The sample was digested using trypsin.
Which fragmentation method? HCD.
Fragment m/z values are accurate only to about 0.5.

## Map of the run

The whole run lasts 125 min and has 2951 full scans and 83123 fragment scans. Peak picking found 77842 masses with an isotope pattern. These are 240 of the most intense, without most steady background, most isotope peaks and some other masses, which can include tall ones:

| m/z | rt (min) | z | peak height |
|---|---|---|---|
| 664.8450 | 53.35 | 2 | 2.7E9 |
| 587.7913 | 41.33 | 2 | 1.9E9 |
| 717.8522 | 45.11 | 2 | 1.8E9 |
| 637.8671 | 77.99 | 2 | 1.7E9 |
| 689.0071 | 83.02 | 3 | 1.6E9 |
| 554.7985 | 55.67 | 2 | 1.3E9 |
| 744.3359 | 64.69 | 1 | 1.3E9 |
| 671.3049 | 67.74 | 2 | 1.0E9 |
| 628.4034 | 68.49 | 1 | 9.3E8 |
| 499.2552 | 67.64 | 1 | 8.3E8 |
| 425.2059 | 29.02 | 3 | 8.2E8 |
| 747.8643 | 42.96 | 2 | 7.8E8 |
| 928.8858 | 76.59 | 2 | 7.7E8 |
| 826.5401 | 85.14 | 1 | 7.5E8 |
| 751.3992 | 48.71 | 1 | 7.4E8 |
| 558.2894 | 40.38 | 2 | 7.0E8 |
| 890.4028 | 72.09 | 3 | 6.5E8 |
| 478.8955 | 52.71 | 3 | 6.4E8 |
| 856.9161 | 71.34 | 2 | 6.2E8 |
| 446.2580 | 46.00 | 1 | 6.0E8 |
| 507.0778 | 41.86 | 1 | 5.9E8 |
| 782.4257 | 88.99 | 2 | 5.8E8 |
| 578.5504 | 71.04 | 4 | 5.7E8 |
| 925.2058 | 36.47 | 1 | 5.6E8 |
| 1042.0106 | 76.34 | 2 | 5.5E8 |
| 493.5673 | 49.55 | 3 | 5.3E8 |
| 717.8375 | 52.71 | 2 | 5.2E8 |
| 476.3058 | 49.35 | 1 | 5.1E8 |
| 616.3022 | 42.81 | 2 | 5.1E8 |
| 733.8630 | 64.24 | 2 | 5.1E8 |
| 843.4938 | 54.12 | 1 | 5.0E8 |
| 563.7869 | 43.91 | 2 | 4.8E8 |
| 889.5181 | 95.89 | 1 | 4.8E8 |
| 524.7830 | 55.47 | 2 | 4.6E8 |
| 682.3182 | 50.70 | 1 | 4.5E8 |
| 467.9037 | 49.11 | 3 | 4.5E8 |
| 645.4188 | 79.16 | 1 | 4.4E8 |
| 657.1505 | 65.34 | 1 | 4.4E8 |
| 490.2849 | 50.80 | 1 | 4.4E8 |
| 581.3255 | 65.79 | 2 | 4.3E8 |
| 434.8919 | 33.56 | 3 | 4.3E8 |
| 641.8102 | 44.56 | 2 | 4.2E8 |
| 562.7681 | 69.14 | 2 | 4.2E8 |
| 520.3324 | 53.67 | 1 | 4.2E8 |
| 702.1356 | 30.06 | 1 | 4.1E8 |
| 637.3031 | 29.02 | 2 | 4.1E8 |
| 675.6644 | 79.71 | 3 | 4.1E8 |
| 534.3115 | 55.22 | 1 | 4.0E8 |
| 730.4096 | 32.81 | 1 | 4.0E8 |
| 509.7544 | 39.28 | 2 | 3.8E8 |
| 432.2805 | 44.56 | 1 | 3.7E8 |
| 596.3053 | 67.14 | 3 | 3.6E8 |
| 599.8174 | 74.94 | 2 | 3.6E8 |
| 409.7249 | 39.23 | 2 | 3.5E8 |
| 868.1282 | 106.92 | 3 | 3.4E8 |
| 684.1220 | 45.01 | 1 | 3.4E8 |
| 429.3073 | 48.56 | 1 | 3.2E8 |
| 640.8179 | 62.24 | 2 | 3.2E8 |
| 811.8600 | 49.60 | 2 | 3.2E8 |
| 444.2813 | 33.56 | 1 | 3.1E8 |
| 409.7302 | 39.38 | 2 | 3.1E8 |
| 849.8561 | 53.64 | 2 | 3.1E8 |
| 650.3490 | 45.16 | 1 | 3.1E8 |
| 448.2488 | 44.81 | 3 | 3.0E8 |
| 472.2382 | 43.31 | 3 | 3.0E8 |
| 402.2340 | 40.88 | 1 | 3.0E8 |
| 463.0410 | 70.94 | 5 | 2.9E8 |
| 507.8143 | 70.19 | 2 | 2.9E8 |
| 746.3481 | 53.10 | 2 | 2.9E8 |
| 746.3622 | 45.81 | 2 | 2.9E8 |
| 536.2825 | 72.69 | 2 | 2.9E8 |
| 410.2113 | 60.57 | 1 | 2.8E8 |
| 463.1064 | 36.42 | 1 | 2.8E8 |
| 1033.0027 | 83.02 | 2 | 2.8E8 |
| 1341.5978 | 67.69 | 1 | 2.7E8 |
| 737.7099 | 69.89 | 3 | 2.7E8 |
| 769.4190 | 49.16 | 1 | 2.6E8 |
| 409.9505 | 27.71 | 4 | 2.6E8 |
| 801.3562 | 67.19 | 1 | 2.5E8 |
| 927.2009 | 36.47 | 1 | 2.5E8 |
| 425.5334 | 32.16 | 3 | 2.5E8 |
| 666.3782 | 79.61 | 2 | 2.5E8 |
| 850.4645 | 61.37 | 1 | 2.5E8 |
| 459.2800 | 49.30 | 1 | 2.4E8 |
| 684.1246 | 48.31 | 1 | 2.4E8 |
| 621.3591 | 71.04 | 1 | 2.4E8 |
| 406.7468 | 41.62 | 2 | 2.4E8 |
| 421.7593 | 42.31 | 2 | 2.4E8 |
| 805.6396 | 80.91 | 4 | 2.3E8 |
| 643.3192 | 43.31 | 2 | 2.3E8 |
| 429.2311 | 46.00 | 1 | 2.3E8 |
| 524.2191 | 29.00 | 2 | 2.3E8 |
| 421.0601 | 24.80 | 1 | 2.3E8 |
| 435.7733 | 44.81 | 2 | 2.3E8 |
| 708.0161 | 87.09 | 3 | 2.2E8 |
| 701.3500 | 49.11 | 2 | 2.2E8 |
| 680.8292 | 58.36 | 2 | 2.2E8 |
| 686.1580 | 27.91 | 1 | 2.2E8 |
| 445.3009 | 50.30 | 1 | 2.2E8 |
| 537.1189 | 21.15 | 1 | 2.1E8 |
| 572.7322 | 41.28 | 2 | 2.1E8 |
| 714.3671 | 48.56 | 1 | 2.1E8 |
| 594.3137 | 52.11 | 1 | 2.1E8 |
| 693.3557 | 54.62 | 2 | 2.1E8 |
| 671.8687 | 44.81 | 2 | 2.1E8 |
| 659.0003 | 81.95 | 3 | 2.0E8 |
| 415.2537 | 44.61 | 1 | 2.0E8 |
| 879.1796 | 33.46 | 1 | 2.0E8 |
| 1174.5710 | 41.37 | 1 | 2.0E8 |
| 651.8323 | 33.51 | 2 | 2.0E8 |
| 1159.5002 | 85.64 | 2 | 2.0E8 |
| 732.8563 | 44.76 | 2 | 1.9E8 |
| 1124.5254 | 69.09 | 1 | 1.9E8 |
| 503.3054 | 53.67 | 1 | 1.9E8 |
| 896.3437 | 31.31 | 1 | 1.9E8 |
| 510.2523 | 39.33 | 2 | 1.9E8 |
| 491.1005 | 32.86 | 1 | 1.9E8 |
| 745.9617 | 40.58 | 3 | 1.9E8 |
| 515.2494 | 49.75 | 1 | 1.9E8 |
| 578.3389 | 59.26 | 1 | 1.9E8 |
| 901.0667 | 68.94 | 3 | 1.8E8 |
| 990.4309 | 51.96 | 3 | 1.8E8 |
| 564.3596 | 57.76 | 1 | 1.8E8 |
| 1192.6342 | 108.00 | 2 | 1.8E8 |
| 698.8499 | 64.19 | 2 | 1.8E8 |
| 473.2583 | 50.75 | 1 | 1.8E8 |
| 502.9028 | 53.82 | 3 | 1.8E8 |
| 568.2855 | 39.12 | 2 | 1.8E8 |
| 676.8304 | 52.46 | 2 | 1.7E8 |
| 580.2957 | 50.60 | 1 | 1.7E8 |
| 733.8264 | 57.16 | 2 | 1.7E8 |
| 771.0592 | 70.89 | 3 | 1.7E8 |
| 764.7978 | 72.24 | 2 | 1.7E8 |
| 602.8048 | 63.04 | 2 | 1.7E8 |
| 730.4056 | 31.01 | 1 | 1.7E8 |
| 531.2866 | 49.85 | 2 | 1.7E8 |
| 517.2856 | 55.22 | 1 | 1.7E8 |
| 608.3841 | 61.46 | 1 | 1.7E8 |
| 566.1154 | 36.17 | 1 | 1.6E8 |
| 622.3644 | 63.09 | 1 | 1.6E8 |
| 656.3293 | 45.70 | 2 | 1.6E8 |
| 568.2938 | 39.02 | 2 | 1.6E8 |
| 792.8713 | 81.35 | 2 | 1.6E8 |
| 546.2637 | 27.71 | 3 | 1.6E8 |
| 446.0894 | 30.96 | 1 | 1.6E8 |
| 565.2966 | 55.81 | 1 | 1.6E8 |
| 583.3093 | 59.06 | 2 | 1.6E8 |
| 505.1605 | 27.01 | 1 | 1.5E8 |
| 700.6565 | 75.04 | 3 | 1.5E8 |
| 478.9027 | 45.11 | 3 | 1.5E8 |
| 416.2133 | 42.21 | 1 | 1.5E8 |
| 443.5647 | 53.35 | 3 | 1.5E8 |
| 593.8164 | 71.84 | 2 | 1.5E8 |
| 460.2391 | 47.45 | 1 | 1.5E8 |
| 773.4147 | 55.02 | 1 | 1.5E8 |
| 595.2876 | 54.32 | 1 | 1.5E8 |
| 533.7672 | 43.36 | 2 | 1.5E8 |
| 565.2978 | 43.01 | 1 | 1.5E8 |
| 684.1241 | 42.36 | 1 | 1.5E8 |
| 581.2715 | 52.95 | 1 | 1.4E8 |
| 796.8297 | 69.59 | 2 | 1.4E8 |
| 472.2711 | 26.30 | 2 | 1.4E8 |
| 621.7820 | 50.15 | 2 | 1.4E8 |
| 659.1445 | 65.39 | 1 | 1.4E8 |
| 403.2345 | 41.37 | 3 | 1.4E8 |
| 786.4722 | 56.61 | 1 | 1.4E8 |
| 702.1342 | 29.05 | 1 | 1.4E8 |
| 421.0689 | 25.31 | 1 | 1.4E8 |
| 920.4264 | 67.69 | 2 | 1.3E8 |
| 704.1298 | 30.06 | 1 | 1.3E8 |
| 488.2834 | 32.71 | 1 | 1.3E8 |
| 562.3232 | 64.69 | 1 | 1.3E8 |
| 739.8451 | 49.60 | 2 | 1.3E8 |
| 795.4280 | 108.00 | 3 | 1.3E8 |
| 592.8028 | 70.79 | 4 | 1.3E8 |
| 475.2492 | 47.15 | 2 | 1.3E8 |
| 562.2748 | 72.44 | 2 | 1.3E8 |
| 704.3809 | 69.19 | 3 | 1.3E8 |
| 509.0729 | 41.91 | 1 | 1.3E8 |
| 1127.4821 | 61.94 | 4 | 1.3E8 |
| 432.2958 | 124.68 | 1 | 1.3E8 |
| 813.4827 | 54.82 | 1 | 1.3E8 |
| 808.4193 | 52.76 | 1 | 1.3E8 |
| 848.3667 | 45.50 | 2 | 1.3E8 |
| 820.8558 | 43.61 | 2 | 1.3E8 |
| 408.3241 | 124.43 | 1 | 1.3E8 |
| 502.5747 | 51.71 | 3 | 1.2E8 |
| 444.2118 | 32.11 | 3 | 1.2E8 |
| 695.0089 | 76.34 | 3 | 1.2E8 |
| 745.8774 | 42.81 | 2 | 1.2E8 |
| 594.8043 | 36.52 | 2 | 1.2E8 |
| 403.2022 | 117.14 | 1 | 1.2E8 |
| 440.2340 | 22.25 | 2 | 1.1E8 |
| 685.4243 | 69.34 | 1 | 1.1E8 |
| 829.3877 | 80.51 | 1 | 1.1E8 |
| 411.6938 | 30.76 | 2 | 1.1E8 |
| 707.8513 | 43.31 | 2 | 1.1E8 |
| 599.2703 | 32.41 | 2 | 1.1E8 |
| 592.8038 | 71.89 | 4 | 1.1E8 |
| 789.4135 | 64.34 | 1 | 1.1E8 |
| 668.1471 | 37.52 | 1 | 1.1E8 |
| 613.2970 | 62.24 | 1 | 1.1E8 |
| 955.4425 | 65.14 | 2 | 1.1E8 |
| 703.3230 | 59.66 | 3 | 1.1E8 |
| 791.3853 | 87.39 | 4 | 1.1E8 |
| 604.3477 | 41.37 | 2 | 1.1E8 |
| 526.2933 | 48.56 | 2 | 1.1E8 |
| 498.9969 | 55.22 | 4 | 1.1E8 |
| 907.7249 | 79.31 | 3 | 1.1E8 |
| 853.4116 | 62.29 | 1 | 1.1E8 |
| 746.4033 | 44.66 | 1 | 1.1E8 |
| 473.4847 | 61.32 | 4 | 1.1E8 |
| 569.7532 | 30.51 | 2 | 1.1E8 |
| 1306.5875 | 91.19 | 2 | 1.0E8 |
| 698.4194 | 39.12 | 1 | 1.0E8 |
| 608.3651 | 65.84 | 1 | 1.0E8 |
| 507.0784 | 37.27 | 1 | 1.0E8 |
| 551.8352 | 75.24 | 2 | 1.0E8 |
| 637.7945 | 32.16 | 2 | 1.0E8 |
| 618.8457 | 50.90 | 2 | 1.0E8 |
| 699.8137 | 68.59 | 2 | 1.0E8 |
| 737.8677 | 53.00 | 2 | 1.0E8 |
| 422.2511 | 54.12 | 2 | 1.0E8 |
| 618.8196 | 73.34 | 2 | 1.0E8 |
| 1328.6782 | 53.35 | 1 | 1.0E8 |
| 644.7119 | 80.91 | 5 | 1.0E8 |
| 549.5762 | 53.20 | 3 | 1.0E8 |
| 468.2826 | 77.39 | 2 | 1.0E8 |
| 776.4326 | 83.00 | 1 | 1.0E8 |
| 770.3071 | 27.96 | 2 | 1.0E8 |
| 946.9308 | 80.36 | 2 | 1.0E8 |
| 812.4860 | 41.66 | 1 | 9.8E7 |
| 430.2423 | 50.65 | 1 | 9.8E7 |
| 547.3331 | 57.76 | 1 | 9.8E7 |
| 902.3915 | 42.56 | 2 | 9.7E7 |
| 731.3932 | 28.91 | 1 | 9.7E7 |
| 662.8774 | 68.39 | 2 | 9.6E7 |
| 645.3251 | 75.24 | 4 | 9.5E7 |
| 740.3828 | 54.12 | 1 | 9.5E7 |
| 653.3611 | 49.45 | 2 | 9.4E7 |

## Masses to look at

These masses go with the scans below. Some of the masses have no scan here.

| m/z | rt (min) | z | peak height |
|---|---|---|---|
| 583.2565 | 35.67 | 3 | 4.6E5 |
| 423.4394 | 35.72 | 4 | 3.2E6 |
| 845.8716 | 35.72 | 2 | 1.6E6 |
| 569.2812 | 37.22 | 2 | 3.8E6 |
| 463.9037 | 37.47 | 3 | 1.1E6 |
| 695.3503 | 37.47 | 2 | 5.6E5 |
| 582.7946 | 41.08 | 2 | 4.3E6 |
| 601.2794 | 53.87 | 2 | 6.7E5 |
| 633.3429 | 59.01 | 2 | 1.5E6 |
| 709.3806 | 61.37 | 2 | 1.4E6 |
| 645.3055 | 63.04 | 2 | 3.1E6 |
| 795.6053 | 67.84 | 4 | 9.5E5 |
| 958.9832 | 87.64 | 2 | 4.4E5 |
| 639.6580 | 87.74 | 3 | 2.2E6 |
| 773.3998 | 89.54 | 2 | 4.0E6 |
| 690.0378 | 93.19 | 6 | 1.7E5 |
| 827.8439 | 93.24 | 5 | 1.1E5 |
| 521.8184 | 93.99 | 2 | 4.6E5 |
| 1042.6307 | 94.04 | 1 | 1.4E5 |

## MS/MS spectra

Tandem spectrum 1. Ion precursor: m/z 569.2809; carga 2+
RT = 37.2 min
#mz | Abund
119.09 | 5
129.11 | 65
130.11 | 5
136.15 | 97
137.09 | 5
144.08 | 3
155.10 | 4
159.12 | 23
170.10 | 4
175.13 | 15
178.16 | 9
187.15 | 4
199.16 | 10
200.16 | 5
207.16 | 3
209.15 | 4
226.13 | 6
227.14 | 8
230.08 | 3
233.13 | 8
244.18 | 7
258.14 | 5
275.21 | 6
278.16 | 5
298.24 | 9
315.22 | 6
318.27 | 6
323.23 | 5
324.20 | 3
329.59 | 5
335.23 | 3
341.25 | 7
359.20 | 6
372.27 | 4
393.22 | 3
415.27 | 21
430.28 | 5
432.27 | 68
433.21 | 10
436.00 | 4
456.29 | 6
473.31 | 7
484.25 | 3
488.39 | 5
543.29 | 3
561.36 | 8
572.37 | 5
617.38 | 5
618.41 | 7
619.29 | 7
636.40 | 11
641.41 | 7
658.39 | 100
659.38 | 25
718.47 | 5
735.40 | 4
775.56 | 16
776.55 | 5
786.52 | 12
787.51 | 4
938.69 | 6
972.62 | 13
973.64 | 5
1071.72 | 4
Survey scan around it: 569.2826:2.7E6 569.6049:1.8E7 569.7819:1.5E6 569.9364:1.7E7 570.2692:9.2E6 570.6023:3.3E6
Proposed peptides:
1) AGAYGTEALER, firm, 99%
Annotation:
175.13: y1
488.39: y4
617.38: y5
718.47: y6
775.56: y7
129.11: b2
335.23: a4
136.15: immonium Y
776.55: y7 M+1

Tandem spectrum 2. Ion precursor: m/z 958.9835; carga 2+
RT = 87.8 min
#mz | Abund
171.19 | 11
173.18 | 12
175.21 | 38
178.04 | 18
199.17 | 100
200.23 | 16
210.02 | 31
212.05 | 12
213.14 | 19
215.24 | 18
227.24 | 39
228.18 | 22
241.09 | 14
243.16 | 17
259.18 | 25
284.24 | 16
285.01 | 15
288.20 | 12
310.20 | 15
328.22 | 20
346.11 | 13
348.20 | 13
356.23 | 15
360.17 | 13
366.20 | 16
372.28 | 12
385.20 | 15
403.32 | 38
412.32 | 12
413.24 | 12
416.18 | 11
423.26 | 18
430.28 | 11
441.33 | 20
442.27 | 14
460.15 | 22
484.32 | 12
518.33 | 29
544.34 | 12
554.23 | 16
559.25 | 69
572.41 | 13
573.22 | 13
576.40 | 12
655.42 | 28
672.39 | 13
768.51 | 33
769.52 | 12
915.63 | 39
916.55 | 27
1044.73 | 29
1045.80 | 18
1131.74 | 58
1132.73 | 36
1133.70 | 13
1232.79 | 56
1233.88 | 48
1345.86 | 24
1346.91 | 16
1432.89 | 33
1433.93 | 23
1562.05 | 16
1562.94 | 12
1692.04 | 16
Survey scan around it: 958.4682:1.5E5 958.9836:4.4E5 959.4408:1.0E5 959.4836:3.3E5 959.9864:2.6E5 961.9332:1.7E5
Proposed peptides:
1) LIEESLTSEFIHDIDR, firm, 99%
Annotation:
175.21: y1
403.32: y3
518.33: y4
655.42: y5
768.51: y6
915.63: y7
1044.73: y8
1131.74: y9
1232.79: y10
1345.86: y11
1432.89: y12
1562.05: y13
227.24: b2
356.23: b3
572.41: b5
554.23: b5-H2O
199.17: a2
328.22: a3
544.34: a5
769.52: y6 M+1
916.55: y7 M+1
1045.80: y8 M+1
1132.73: y9 M+1
1233.88: y10 M+1
1346.91: y11 M+1
1433.93: y12 M+1
1562.94: y13 M+1

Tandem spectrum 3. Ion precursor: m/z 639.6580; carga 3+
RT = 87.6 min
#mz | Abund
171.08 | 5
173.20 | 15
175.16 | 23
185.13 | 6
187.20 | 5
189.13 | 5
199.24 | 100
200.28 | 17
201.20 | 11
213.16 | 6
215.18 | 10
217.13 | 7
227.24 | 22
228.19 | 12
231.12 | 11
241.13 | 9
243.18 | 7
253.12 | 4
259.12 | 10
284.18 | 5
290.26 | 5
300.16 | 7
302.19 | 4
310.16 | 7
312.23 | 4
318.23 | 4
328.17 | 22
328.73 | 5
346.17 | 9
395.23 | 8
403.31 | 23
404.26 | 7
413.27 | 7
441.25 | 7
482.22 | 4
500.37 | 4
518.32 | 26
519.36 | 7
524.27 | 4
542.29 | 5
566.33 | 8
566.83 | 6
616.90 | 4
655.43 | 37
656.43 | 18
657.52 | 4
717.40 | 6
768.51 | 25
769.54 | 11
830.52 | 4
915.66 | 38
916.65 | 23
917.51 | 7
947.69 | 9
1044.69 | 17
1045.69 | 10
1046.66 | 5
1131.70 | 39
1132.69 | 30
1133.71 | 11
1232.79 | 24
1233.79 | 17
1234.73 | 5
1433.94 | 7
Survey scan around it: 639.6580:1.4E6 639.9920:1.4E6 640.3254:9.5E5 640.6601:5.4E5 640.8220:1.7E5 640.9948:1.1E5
The same neutral mass as scan 2, in a different charge state and at about the same time. Shared peaks include that scan's y3, y4, y5, y6, y7, y8, y9 and y10.
Proposed peptides:
1) LIEESLTSEFIHDIDR, firm, 99%
Annotation:
175.16: y1
290.26: y2
403.31: y3
518.32: y4
655.43: y5
768.51: y6
915.66: y7
1044.69: y8
1131.70: y9
1232.79: y10
616.90: y10^2+
227.24: b2
500.37: y4-H2O
199.24: a2
328.17: y5^2+ or a3
404.26: y3 M+1
519.36: y4 M+1
656.43: y5 M+1
769.54: y6 M+1
916.65: y7 M+1
1045.69: y8 M+1
1132.69: y9 M+1
1233.79: y10 M+1

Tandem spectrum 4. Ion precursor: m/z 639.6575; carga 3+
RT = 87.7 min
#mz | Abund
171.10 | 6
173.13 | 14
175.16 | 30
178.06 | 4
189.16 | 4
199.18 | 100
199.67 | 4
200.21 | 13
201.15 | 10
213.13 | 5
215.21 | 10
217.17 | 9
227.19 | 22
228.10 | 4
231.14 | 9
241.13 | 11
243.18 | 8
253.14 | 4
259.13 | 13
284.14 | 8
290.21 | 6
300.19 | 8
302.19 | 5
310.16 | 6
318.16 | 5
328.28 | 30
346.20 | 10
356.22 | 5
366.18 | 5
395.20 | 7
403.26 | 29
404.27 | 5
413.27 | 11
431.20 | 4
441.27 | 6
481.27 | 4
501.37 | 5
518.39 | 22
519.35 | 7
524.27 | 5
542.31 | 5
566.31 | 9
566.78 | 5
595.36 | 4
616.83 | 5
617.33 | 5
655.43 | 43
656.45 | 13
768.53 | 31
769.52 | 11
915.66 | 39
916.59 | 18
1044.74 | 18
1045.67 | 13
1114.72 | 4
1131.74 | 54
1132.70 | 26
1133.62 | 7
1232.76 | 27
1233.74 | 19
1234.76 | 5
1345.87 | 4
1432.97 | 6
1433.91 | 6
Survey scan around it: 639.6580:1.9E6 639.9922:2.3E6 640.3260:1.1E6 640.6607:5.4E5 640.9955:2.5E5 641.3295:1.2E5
Same precursor as scan 3 and at about the same time. Shared peaks include scan 3's y4, y5, y6, y7, y8, y9, y10 and y10^2+.
Proposed peptides:
1) LIEESLTSEFIHDIDR, firm, 99%
Annotation:
175.16: y1
290.21: y2
403.26: y3
518.39: y4
655.43: y5
768.53: y6
915.66: y7
1044.74: y8
1131.74: y9
1232.76: y10
616.83: y10^2+
1345.87: y11
1432.97: y12
227.19: b2
356.22: b3
501.37: y4-NH3
1114.72: y9-NH3
199.18: a2
328.28: a3 or y5^2+
566.31: y9^2+ or b10-H2O^2+
404.27: y3 M+1
519.35: y4 M+1
656.45: y5 M+1
769.52: y6 M+1
916.59: y7 M+1
1045.67: y8 M+1
1132.70: y9 M+1
1233.74: y10 M+1
1433.91: y12 M+1

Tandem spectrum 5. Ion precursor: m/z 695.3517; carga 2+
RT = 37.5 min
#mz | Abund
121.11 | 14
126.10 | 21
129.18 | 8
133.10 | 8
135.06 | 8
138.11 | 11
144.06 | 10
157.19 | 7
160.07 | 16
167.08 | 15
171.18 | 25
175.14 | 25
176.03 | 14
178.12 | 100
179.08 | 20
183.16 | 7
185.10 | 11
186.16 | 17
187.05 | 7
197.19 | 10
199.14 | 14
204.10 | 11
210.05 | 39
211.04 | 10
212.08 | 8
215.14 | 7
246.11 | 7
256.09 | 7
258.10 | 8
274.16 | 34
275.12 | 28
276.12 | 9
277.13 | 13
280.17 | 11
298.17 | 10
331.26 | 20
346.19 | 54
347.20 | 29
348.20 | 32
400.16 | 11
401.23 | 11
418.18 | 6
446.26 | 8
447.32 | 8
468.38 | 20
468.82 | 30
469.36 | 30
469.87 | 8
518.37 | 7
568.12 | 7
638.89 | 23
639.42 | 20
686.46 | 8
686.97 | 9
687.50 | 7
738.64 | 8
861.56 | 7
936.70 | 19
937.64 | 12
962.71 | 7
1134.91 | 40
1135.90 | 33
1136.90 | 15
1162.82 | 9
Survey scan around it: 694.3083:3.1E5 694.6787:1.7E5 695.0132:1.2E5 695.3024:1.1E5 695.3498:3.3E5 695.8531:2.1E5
Proposed peptides:
1) LPSLTSSEEDRR, good, 90%
Annotation:
175.14: y1
331.26: y2
446.26: y3
638.89: y11^2+
298.17: b3
157.19: y1-H2O
861.56: y7-NH3
280.17: b3-H2O
183.16: a2

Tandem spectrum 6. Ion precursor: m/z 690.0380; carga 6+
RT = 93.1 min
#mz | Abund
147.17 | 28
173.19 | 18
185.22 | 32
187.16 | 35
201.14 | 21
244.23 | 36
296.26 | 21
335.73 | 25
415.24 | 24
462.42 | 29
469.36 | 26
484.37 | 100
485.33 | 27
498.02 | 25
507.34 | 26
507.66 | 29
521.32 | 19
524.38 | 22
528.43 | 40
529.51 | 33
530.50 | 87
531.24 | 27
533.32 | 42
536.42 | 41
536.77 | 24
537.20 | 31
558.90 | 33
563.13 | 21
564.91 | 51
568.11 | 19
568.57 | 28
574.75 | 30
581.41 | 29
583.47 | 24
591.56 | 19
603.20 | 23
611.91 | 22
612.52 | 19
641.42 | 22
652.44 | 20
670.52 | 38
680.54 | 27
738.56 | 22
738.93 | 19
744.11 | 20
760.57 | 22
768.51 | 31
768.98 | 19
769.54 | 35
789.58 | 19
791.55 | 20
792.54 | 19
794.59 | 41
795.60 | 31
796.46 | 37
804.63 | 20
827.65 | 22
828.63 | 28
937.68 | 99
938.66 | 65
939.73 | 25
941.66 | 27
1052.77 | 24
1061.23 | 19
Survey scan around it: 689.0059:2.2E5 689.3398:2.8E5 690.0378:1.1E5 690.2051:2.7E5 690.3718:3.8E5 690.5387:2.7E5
Proposed peptides:
1) LRVDPVNFKLLSHSLLVTLAC(cam)HHPSDFTPAVHASLDK, good, 90%
Annotation:
147.17: y1
462.42: y4
533.32: y5
670.52: y6
769.54: y7
937.68: y9
469.36: y9^2+
768.51: y21^3+
185.22: b3^2+
484.37: b4
581.41: b5
680.54: b6
794.59: b7
941.66: b8
760.57: b13^2+
485.33: b4 M+1
938.66: y9 M+1

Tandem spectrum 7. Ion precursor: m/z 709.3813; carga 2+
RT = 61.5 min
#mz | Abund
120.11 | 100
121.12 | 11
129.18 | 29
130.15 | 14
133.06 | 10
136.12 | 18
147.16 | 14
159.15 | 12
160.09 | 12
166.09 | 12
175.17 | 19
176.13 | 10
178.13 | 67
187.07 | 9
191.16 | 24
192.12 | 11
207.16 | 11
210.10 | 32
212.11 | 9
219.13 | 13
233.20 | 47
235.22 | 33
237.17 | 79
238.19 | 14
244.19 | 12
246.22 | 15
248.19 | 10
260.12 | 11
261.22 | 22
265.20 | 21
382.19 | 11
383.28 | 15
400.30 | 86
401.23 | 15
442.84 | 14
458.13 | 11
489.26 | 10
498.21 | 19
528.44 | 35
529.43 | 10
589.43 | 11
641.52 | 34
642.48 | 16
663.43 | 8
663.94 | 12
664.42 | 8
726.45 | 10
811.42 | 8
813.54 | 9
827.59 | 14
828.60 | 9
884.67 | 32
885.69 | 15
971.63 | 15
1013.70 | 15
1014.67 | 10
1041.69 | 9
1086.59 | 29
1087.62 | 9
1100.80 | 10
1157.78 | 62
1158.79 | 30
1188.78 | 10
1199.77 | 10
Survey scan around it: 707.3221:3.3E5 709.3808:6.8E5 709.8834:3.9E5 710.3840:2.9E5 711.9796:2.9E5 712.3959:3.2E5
Proposed peptides:
1) FLGSEGWLKPGAR, firm, 99%
Annotation:
175.17: y1
246.22: y2
400.30: y4
528.44: y5
641.52: y6
827.59: y7
884.67: y8
442.84: y8^2+
1013.70: y9
1100.80: y10
1157.78: y11
261.22: b2
383.28: y4-NH3
233.20: a2
159.15: immonium W
401.23: y4 M+1
529.43: y5 M+1
642.48: y6 M+1
828.60: y7 M+1
885.69: y8 M+1
1014.67: y9 M+1
1158.79: y11 M+1

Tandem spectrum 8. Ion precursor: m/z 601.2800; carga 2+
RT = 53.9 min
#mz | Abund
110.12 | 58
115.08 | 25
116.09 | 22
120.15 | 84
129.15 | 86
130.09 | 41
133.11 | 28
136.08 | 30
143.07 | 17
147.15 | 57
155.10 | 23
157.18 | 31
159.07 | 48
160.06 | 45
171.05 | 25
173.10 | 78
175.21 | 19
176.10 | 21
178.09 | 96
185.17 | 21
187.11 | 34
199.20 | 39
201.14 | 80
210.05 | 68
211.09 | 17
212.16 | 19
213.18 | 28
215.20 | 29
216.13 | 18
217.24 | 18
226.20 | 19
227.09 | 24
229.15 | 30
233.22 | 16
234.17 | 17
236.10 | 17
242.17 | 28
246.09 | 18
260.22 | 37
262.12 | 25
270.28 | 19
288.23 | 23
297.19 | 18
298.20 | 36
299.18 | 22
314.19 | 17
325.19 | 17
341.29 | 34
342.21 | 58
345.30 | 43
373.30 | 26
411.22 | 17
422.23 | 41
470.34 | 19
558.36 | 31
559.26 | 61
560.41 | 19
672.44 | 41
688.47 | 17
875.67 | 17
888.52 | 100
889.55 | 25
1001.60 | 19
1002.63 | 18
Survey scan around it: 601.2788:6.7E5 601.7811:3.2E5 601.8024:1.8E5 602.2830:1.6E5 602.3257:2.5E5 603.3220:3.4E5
Proposed peptides:
1) AELSELHC(cam)DK, firm, 99%
Annotation:
147.15: y1
262.12: y2
422.23: y3
559.26: y4
672.44: y5
888.52: y7
1001.60: y8
201.14: b2
314.19: b3
129.15: y1-H2O
173.10: a2
373.30: a4
110.12: immonium H
560.41: y4 M+1
889.55: y7 M+1

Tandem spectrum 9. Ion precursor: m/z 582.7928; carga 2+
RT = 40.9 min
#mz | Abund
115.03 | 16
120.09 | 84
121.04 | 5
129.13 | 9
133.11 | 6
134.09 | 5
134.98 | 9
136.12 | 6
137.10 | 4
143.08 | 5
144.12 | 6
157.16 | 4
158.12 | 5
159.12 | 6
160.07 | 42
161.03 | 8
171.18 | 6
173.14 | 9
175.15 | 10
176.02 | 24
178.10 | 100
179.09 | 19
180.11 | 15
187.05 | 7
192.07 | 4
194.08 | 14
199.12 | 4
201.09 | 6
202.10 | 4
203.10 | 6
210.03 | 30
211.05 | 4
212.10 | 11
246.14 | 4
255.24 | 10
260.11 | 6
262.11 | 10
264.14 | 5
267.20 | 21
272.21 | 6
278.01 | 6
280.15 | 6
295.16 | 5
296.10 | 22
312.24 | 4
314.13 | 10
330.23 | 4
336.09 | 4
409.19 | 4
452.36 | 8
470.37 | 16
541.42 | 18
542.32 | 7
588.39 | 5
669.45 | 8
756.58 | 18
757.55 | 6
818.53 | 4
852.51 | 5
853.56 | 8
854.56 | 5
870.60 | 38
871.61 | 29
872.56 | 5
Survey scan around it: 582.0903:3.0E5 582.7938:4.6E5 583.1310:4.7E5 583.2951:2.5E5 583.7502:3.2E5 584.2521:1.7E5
Proposed peptides:
1) FFNSQAPTPR, firm, 99%
Annotation:
175.15: y1
272.21: y2
470.37: y4
541.42: y5
669.45: y6
756.58: y7
870.60: y8
295.16: b2
409.19: b3
157.16: y1-H2O
158.12: y1-NH3
255.24: y2-NH3
452.36: y4-H2O
852.51: y8-H2O
853.56: y8-NH3
267.20: a2
542.32: y5 M+1
757.55: y7 M+1
854.56: y8-NH3 M+1

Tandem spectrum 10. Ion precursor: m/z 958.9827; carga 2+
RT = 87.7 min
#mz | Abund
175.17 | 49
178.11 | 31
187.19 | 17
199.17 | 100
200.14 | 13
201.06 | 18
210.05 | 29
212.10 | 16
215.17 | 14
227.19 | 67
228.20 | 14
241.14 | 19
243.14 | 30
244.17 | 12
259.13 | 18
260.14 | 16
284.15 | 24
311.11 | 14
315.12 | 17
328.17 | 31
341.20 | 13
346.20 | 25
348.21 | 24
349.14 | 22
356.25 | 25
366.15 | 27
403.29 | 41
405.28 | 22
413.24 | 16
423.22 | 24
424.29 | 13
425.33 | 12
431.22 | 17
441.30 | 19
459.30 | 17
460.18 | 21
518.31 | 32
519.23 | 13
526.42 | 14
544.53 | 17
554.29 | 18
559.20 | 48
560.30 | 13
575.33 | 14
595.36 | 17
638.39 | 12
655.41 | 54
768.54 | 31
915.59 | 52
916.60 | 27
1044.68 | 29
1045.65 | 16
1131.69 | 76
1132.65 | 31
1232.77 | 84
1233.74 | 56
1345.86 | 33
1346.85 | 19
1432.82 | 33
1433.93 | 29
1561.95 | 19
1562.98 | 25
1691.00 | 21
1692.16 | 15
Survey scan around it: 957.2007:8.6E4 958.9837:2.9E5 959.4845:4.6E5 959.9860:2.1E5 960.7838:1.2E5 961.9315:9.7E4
The same neutral mass as scan 4, in a different charge state and at about the same time. The peaks in common include scan 4's y5, y6, y7, y8, y9, y10, y11 and y12.
Proposed peptides:
1) LIEESLTSEFIHDIDR, firm, 99%
Annotation:
175.17: y1
403.29: y3
518.31: y4
655.41: y5
768.54: y6
915.59: y7
1044.68: y8
1131.69: y9
1232.77: y10
1345.86: y11
1432.82: y12
1561.95: y13
1691.00: y14
227.19: b2
356.25: b3
638.39: y5-NH3
554.29: b5-H2O
199.17: a2
328.17: a3
544.53: a5
519.23: y4 M+1
916.60: y7 M+1
1045.65: y8 M+1
1132.65: y9 M+1
1233.74: y10 M+1
1346.85: y11 M+1
1433.93: y12 M+1
1692.16: y14 M+1

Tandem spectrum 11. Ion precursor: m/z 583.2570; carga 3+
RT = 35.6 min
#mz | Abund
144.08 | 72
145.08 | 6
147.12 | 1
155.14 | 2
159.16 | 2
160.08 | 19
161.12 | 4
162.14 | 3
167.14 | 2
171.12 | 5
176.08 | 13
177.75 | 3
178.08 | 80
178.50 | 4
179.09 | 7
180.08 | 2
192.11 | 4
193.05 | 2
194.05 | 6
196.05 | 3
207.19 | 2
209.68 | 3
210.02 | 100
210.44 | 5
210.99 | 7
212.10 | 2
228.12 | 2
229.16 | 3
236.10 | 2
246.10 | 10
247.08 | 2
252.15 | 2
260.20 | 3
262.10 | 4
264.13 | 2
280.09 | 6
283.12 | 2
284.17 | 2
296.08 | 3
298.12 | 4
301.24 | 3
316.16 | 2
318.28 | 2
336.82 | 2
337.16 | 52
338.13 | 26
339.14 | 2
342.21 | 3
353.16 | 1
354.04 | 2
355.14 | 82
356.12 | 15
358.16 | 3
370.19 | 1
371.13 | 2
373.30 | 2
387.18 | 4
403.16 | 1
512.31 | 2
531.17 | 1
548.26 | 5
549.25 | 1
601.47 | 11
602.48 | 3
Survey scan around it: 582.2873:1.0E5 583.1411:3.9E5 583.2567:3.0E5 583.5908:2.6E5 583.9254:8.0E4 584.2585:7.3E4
Proposed peptides: not identified

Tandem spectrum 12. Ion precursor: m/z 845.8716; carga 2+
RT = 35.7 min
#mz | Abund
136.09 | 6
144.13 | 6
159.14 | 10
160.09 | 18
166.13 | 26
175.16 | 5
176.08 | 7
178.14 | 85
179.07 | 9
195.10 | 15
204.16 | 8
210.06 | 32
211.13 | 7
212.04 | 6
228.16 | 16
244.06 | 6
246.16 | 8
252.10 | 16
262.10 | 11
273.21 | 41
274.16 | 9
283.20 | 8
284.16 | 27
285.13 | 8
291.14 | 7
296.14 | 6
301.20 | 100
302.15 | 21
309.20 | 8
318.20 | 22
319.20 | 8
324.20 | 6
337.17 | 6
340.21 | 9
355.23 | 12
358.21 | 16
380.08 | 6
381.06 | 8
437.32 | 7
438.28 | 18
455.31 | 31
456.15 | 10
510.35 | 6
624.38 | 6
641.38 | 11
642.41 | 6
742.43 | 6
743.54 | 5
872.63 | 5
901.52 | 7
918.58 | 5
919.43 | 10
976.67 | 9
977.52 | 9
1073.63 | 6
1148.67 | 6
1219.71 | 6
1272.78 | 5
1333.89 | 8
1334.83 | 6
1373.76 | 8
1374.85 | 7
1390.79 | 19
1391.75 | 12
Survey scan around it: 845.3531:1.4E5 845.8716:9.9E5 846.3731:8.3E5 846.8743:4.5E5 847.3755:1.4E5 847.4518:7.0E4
Proposed peptides:
1) YHGNAGDSFTWHNGK, firm, 99%
Annotation:
204.16: y2
318.20: y3
455.31: y4
641.38: y5
742.43: y6
976.67: y8
1148.67: y10
1219.71: y11
1390.79: y13
301.20: b2
358.21: b3
1373.76: b12
437.32: y4-H2O
438.28: y4-NH3
624.38: y5-NH3
1073.63: y9-H2O
283.20: b2-H2O
284.16: b2-NH3
340.21: b3-H2O
273.21: a2
159.14: immonium W
456.15: y4 M+1
1374.85: b12 M+1
1391.75: y13 M+1

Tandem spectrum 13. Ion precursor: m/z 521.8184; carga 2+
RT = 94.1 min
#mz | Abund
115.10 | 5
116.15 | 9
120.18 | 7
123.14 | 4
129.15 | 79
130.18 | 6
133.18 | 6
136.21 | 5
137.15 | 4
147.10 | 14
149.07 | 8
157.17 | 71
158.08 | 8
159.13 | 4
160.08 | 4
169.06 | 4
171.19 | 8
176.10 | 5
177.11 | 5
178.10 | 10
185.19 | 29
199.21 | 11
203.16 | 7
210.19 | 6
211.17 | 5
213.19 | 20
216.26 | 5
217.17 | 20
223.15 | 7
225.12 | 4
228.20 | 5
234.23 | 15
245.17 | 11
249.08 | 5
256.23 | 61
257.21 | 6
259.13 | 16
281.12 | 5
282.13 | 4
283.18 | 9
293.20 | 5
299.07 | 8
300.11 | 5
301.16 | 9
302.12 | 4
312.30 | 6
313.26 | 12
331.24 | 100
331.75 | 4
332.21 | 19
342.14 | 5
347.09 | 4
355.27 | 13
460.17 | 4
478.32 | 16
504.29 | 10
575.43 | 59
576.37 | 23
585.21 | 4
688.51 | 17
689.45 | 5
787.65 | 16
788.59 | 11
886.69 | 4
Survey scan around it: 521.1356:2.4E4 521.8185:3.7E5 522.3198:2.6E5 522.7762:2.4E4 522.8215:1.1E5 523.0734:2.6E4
Proposed peptides:
1) (carb)-LVVLPFPSK, good, 90%
Annotation:
147.10: y1
234.23: y2
331.24: y3
478.32: y4
575.43: y5
688.51: y6
787.65: y7
886.69: y8
157.17: b1
256.23: b2
355.27: b3
216.26: y2-H2O
217.17: y2-NH3
313.26: y3-H2O
129.15: a1
228.20: a2
120.18: immonium F
576.37: y5 M+1
689.45: y6 M+1

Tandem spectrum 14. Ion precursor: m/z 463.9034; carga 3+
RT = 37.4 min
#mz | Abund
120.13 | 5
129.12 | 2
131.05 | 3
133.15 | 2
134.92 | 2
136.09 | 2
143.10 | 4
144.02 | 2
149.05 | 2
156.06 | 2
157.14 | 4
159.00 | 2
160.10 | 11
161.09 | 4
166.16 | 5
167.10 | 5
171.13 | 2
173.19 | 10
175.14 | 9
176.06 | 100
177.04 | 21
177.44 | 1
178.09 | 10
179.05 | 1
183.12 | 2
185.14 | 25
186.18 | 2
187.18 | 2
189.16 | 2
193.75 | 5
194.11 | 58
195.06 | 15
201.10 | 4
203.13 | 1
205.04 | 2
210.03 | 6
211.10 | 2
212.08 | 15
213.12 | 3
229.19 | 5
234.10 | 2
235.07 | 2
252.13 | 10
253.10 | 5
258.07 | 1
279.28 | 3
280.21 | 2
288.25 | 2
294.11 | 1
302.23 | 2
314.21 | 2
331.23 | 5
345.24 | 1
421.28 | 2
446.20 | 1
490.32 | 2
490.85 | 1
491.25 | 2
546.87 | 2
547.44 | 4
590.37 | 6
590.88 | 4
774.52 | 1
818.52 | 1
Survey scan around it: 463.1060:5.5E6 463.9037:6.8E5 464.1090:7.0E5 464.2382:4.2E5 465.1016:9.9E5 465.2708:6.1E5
Proposed peptides:
1) LPSLTSSEEDRR, good, 90%
Annotation:
175.14: y1
331.23: y2
166.16: y2^2+
546.87: y9^2+
590.37: y10^2+

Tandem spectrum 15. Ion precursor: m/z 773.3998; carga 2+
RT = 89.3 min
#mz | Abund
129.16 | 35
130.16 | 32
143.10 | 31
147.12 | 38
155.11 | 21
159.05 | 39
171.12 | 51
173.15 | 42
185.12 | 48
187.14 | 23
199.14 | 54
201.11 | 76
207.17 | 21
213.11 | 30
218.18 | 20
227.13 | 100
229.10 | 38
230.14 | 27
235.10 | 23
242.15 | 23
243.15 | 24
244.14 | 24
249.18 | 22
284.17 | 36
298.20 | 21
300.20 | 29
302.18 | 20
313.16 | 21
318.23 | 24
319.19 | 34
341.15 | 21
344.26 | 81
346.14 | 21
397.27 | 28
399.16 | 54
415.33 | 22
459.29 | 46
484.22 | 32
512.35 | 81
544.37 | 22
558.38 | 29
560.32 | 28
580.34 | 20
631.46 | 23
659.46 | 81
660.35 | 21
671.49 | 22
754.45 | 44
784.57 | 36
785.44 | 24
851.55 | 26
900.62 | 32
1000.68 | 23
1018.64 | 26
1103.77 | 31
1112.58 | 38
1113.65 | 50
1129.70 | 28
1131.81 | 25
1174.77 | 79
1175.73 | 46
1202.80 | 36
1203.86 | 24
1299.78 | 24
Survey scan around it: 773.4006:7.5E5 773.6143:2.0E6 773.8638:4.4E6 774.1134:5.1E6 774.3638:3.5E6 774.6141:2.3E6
Proposed peptides:
1) RGNDDLLFSIAPEV, firm, 99%
Annotation:
344.26: y3
415.33: y4
1103.77: y10
558.38: b5
671.49: b6
784.57: b7
1018.64: b9
1131.81: b10
1202.80: b11
1299.78: b12
397.27: y4-H2O
1000.68: b9-H2O
129.16: a1
300.20: a3
1203.86: b11 M+1

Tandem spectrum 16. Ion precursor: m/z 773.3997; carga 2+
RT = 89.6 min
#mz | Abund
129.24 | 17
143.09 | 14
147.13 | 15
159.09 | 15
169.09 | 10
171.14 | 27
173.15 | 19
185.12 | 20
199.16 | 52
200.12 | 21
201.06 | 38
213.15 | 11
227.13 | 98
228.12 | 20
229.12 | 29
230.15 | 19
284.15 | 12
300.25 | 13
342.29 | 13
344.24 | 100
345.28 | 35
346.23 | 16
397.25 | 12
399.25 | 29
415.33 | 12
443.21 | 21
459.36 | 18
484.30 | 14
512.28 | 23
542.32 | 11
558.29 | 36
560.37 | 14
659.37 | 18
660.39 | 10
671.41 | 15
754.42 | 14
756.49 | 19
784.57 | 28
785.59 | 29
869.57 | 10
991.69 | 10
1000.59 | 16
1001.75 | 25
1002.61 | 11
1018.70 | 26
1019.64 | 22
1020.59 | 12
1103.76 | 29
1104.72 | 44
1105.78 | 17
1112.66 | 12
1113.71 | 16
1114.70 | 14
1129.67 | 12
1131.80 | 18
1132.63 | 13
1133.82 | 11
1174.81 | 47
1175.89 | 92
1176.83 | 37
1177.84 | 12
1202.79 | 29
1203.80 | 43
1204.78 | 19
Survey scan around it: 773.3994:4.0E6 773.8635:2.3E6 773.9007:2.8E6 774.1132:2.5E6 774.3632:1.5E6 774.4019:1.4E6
Same precursor as scan 15 and at about the same time. Recurring here: scan 15's b6, b7, b9, b10, b11, y3, y4 and y10.
Proposed peptides:
1) RGNDDLLFSIAPEV, firm, 99%
Annotation:
344.24: y3
415.33: y4
1103.76: y10
443.21: b4
558.29: b5
671.41: b6
784.57: b7
1018.70: b9
1131.80: b10
1202.79: b11
397.25: y4-H2O
1000.59: b9-H2O
1113.71: b10-H2O
129.24: a1
300.25: a3
1132.63: b10 M+1

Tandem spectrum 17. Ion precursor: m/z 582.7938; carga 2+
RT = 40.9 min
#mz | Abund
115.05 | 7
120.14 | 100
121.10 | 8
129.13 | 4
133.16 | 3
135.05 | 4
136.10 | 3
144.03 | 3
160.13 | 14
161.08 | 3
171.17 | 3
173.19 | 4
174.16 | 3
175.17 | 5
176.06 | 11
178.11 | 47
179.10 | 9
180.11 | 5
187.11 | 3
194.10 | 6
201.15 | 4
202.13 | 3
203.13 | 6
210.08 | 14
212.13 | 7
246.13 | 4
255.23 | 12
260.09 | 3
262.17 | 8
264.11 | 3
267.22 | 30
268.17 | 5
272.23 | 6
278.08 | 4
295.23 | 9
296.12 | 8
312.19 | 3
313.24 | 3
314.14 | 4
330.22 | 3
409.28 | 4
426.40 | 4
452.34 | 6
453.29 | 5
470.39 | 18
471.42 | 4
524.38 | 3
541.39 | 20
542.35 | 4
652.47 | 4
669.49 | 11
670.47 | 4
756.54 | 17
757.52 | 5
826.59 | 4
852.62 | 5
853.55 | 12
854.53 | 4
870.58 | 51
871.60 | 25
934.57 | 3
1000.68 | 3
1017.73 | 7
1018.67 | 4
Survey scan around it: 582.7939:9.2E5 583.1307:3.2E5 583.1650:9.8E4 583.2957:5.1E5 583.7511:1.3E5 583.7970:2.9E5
Same precursor as scan 9 and at about the same time. The peaks in common include scan 9's b3, y1, y2, y4, y5, y6, y7 and y8.
Proposed peptides:
1) FFNSQAPTPR, firm, 99%
Annotation:
175.17: y1
272.23: y2
470.39: y4
541.39: y5
669.49: y6
756.54: y7
870.58: y8
1017.73: y9
295.23: b2
409.28: b3
255.23: y2-NH3
452.34: y4-H2O
524.38: y5-NH3
652.47: y6-NH3
852.62: y8-H2O
853.55: y8-NH3
1000.68: y9-NH3
267.22: a2
471.42: y4 M+1
542.35: y5 M+1
670.47: y6 M+1
757.52: y7 M+1
854.53: y8-NH3 M+1
871.60: y8 M+1
1018.67: y9 M+1

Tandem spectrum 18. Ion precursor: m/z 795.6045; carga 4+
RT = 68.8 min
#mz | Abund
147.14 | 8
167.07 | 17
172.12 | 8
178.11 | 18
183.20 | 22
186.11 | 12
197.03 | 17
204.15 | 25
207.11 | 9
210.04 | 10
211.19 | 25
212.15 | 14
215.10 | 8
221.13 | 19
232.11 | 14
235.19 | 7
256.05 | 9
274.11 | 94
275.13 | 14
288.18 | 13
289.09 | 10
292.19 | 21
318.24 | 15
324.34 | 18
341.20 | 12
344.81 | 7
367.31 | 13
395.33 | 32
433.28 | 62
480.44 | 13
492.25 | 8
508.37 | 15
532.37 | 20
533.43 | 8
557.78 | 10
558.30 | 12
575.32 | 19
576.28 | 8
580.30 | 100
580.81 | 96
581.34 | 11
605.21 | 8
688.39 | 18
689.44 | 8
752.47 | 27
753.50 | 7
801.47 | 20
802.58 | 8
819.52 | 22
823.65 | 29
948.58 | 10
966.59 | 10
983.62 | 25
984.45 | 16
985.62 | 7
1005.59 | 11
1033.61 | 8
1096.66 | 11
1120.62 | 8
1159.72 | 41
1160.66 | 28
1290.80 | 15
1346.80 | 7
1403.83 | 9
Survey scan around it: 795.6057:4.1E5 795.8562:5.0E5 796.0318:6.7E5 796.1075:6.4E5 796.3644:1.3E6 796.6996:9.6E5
Proposed peptides:
1) C(cam)LAQHDFIFSPSAGDDSADGFHDIC(cam)GPNK picked at isotope +1, speculative, 35%
Annotation:
147.14: y1
575.32: y5
288.18: y5^2+
688.39: y6
344.81: y6^2+
274.11: b2
1403.83: b12
341.20: y3-NH3
558.30: y5-NH3
256.05: b2-H2O
576.28: y5 M+1
689.44: y6 M+1

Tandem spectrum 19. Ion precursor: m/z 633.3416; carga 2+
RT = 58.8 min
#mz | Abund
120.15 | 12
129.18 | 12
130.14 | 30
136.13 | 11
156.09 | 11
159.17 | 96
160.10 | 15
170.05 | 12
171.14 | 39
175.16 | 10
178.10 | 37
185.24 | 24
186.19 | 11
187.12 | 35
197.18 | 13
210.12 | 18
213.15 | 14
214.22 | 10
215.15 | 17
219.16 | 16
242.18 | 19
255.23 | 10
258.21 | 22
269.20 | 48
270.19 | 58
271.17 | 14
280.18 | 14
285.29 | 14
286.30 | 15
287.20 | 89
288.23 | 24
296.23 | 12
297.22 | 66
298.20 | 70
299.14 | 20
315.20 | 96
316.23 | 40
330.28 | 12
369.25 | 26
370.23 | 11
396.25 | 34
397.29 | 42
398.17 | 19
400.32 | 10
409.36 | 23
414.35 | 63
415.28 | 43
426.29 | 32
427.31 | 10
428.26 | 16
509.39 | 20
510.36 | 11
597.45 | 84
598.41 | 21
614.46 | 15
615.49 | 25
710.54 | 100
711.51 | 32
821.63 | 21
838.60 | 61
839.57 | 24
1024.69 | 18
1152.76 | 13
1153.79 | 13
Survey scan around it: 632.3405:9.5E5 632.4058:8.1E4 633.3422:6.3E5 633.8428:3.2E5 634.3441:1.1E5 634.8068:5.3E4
Proposed peptides:
1) LGAWQLGNPGPR, firm, 99%
Annotation:
175.16: y1
426.29: y4
597.45: y6
710.54: y7
838.60: y8
1024.69: y9
1152.76: y11
171.14: b2
242.18: b3
428.26: b4
255.23: y2-NH3
409.36: y4-NH3
400.32: a4
159.17: immonium W
427.31: y4 M+1
598.41: y6 M+1
711.51: y7 M+1
839.57: y8 M+1

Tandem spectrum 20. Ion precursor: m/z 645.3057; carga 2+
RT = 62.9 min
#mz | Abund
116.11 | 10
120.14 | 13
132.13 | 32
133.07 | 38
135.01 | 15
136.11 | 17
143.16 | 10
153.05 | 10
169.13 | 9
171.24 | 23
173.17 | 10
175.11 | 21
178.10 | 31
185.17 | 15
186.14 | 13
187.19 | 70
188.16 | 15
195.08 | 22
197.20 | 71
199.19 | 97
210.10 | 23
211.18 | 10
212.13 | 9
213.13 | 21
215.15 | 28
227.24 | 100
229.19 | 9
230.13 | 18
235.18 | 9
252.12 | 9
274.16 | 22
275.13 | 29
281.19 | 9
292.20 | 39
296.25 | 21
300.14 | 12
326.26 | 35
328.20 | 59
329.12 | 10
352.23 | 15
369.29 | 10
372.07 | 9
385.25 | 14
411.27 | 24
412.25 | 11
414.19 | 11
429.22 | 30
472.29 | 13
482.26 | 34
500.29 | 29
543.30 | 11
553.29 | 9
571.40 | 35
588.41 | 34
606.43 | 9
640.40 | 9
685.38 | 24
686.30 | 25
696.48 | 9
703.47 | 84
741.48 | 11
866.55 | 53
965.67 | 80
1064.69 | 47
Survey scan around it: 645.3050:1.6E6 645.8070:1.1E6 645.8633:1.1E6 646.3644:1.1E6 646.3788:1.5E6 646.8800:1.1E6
Proposed peptides:
1) LTVPDDTAANC(cam)I, speculative, 30%
2) LTVPDDTAANC(cam)L, speculative, 30%
Annotation, assuming the first:
132.13: y1
292.20: y2
215.15: b2
411.27: b4
274.16: y2-H2O
197.20: b2-H2O
296.25: b3-H2O
187.19: a2

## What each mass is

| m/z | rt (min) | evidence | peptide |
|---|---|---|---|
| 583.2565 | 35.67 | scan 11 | no label |
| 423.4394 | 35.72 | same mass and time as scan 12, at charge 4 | YHGNAGDSFTWHNGK |
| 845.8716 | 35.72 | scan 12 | YHGNAGDSFTWHNGK |
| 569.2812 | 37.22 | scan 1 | AGAYGTEALER |
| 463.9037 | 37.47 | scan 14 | LPSLTSSEEDRR |
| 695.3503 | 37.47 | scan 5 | LPSLTSSEEDRR |
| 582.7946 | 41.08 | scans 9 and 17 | FFNSQAPTPR |
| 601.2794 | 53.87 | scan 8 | AELSELHC(cam)DK |
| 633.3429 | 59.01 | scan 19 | LGAWQLGNPGPR |
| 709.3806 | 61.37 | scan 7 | FLGSEGWLKPGAR |
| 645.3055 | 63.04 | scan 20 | LTVPDDTAANC(cam)I (only a guess) |
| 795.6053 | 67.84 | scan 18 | C(cam)LAQHDFIFSPSAGDDSADGFHDIC(cam)GPNK picked at isotope +1 (only a guess) |
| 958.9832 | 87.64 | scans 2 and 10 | LIEESLTSEFIHDIDR |
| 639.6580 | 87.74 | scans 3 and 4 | LIEESLTSEFIHDIDR |
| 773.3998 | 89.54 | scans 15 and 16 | RGNDDLLFSIAPEV |
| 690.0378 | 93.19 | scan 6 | LRVDPVNFKLLSHSLLVTLAC(cam)HHPSDFTPAVHASLDK |
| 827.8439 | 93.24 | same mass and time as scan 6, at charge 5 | LRVDPVNFKLLSHSLLVTLAC(cam)HHPSDFTPAVHASLDK |
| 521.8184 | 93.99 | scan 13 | (carb)-LVVLPFPSK |
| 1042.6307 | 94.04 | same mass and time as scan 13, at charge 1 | (carb)-LVVLPFPSK |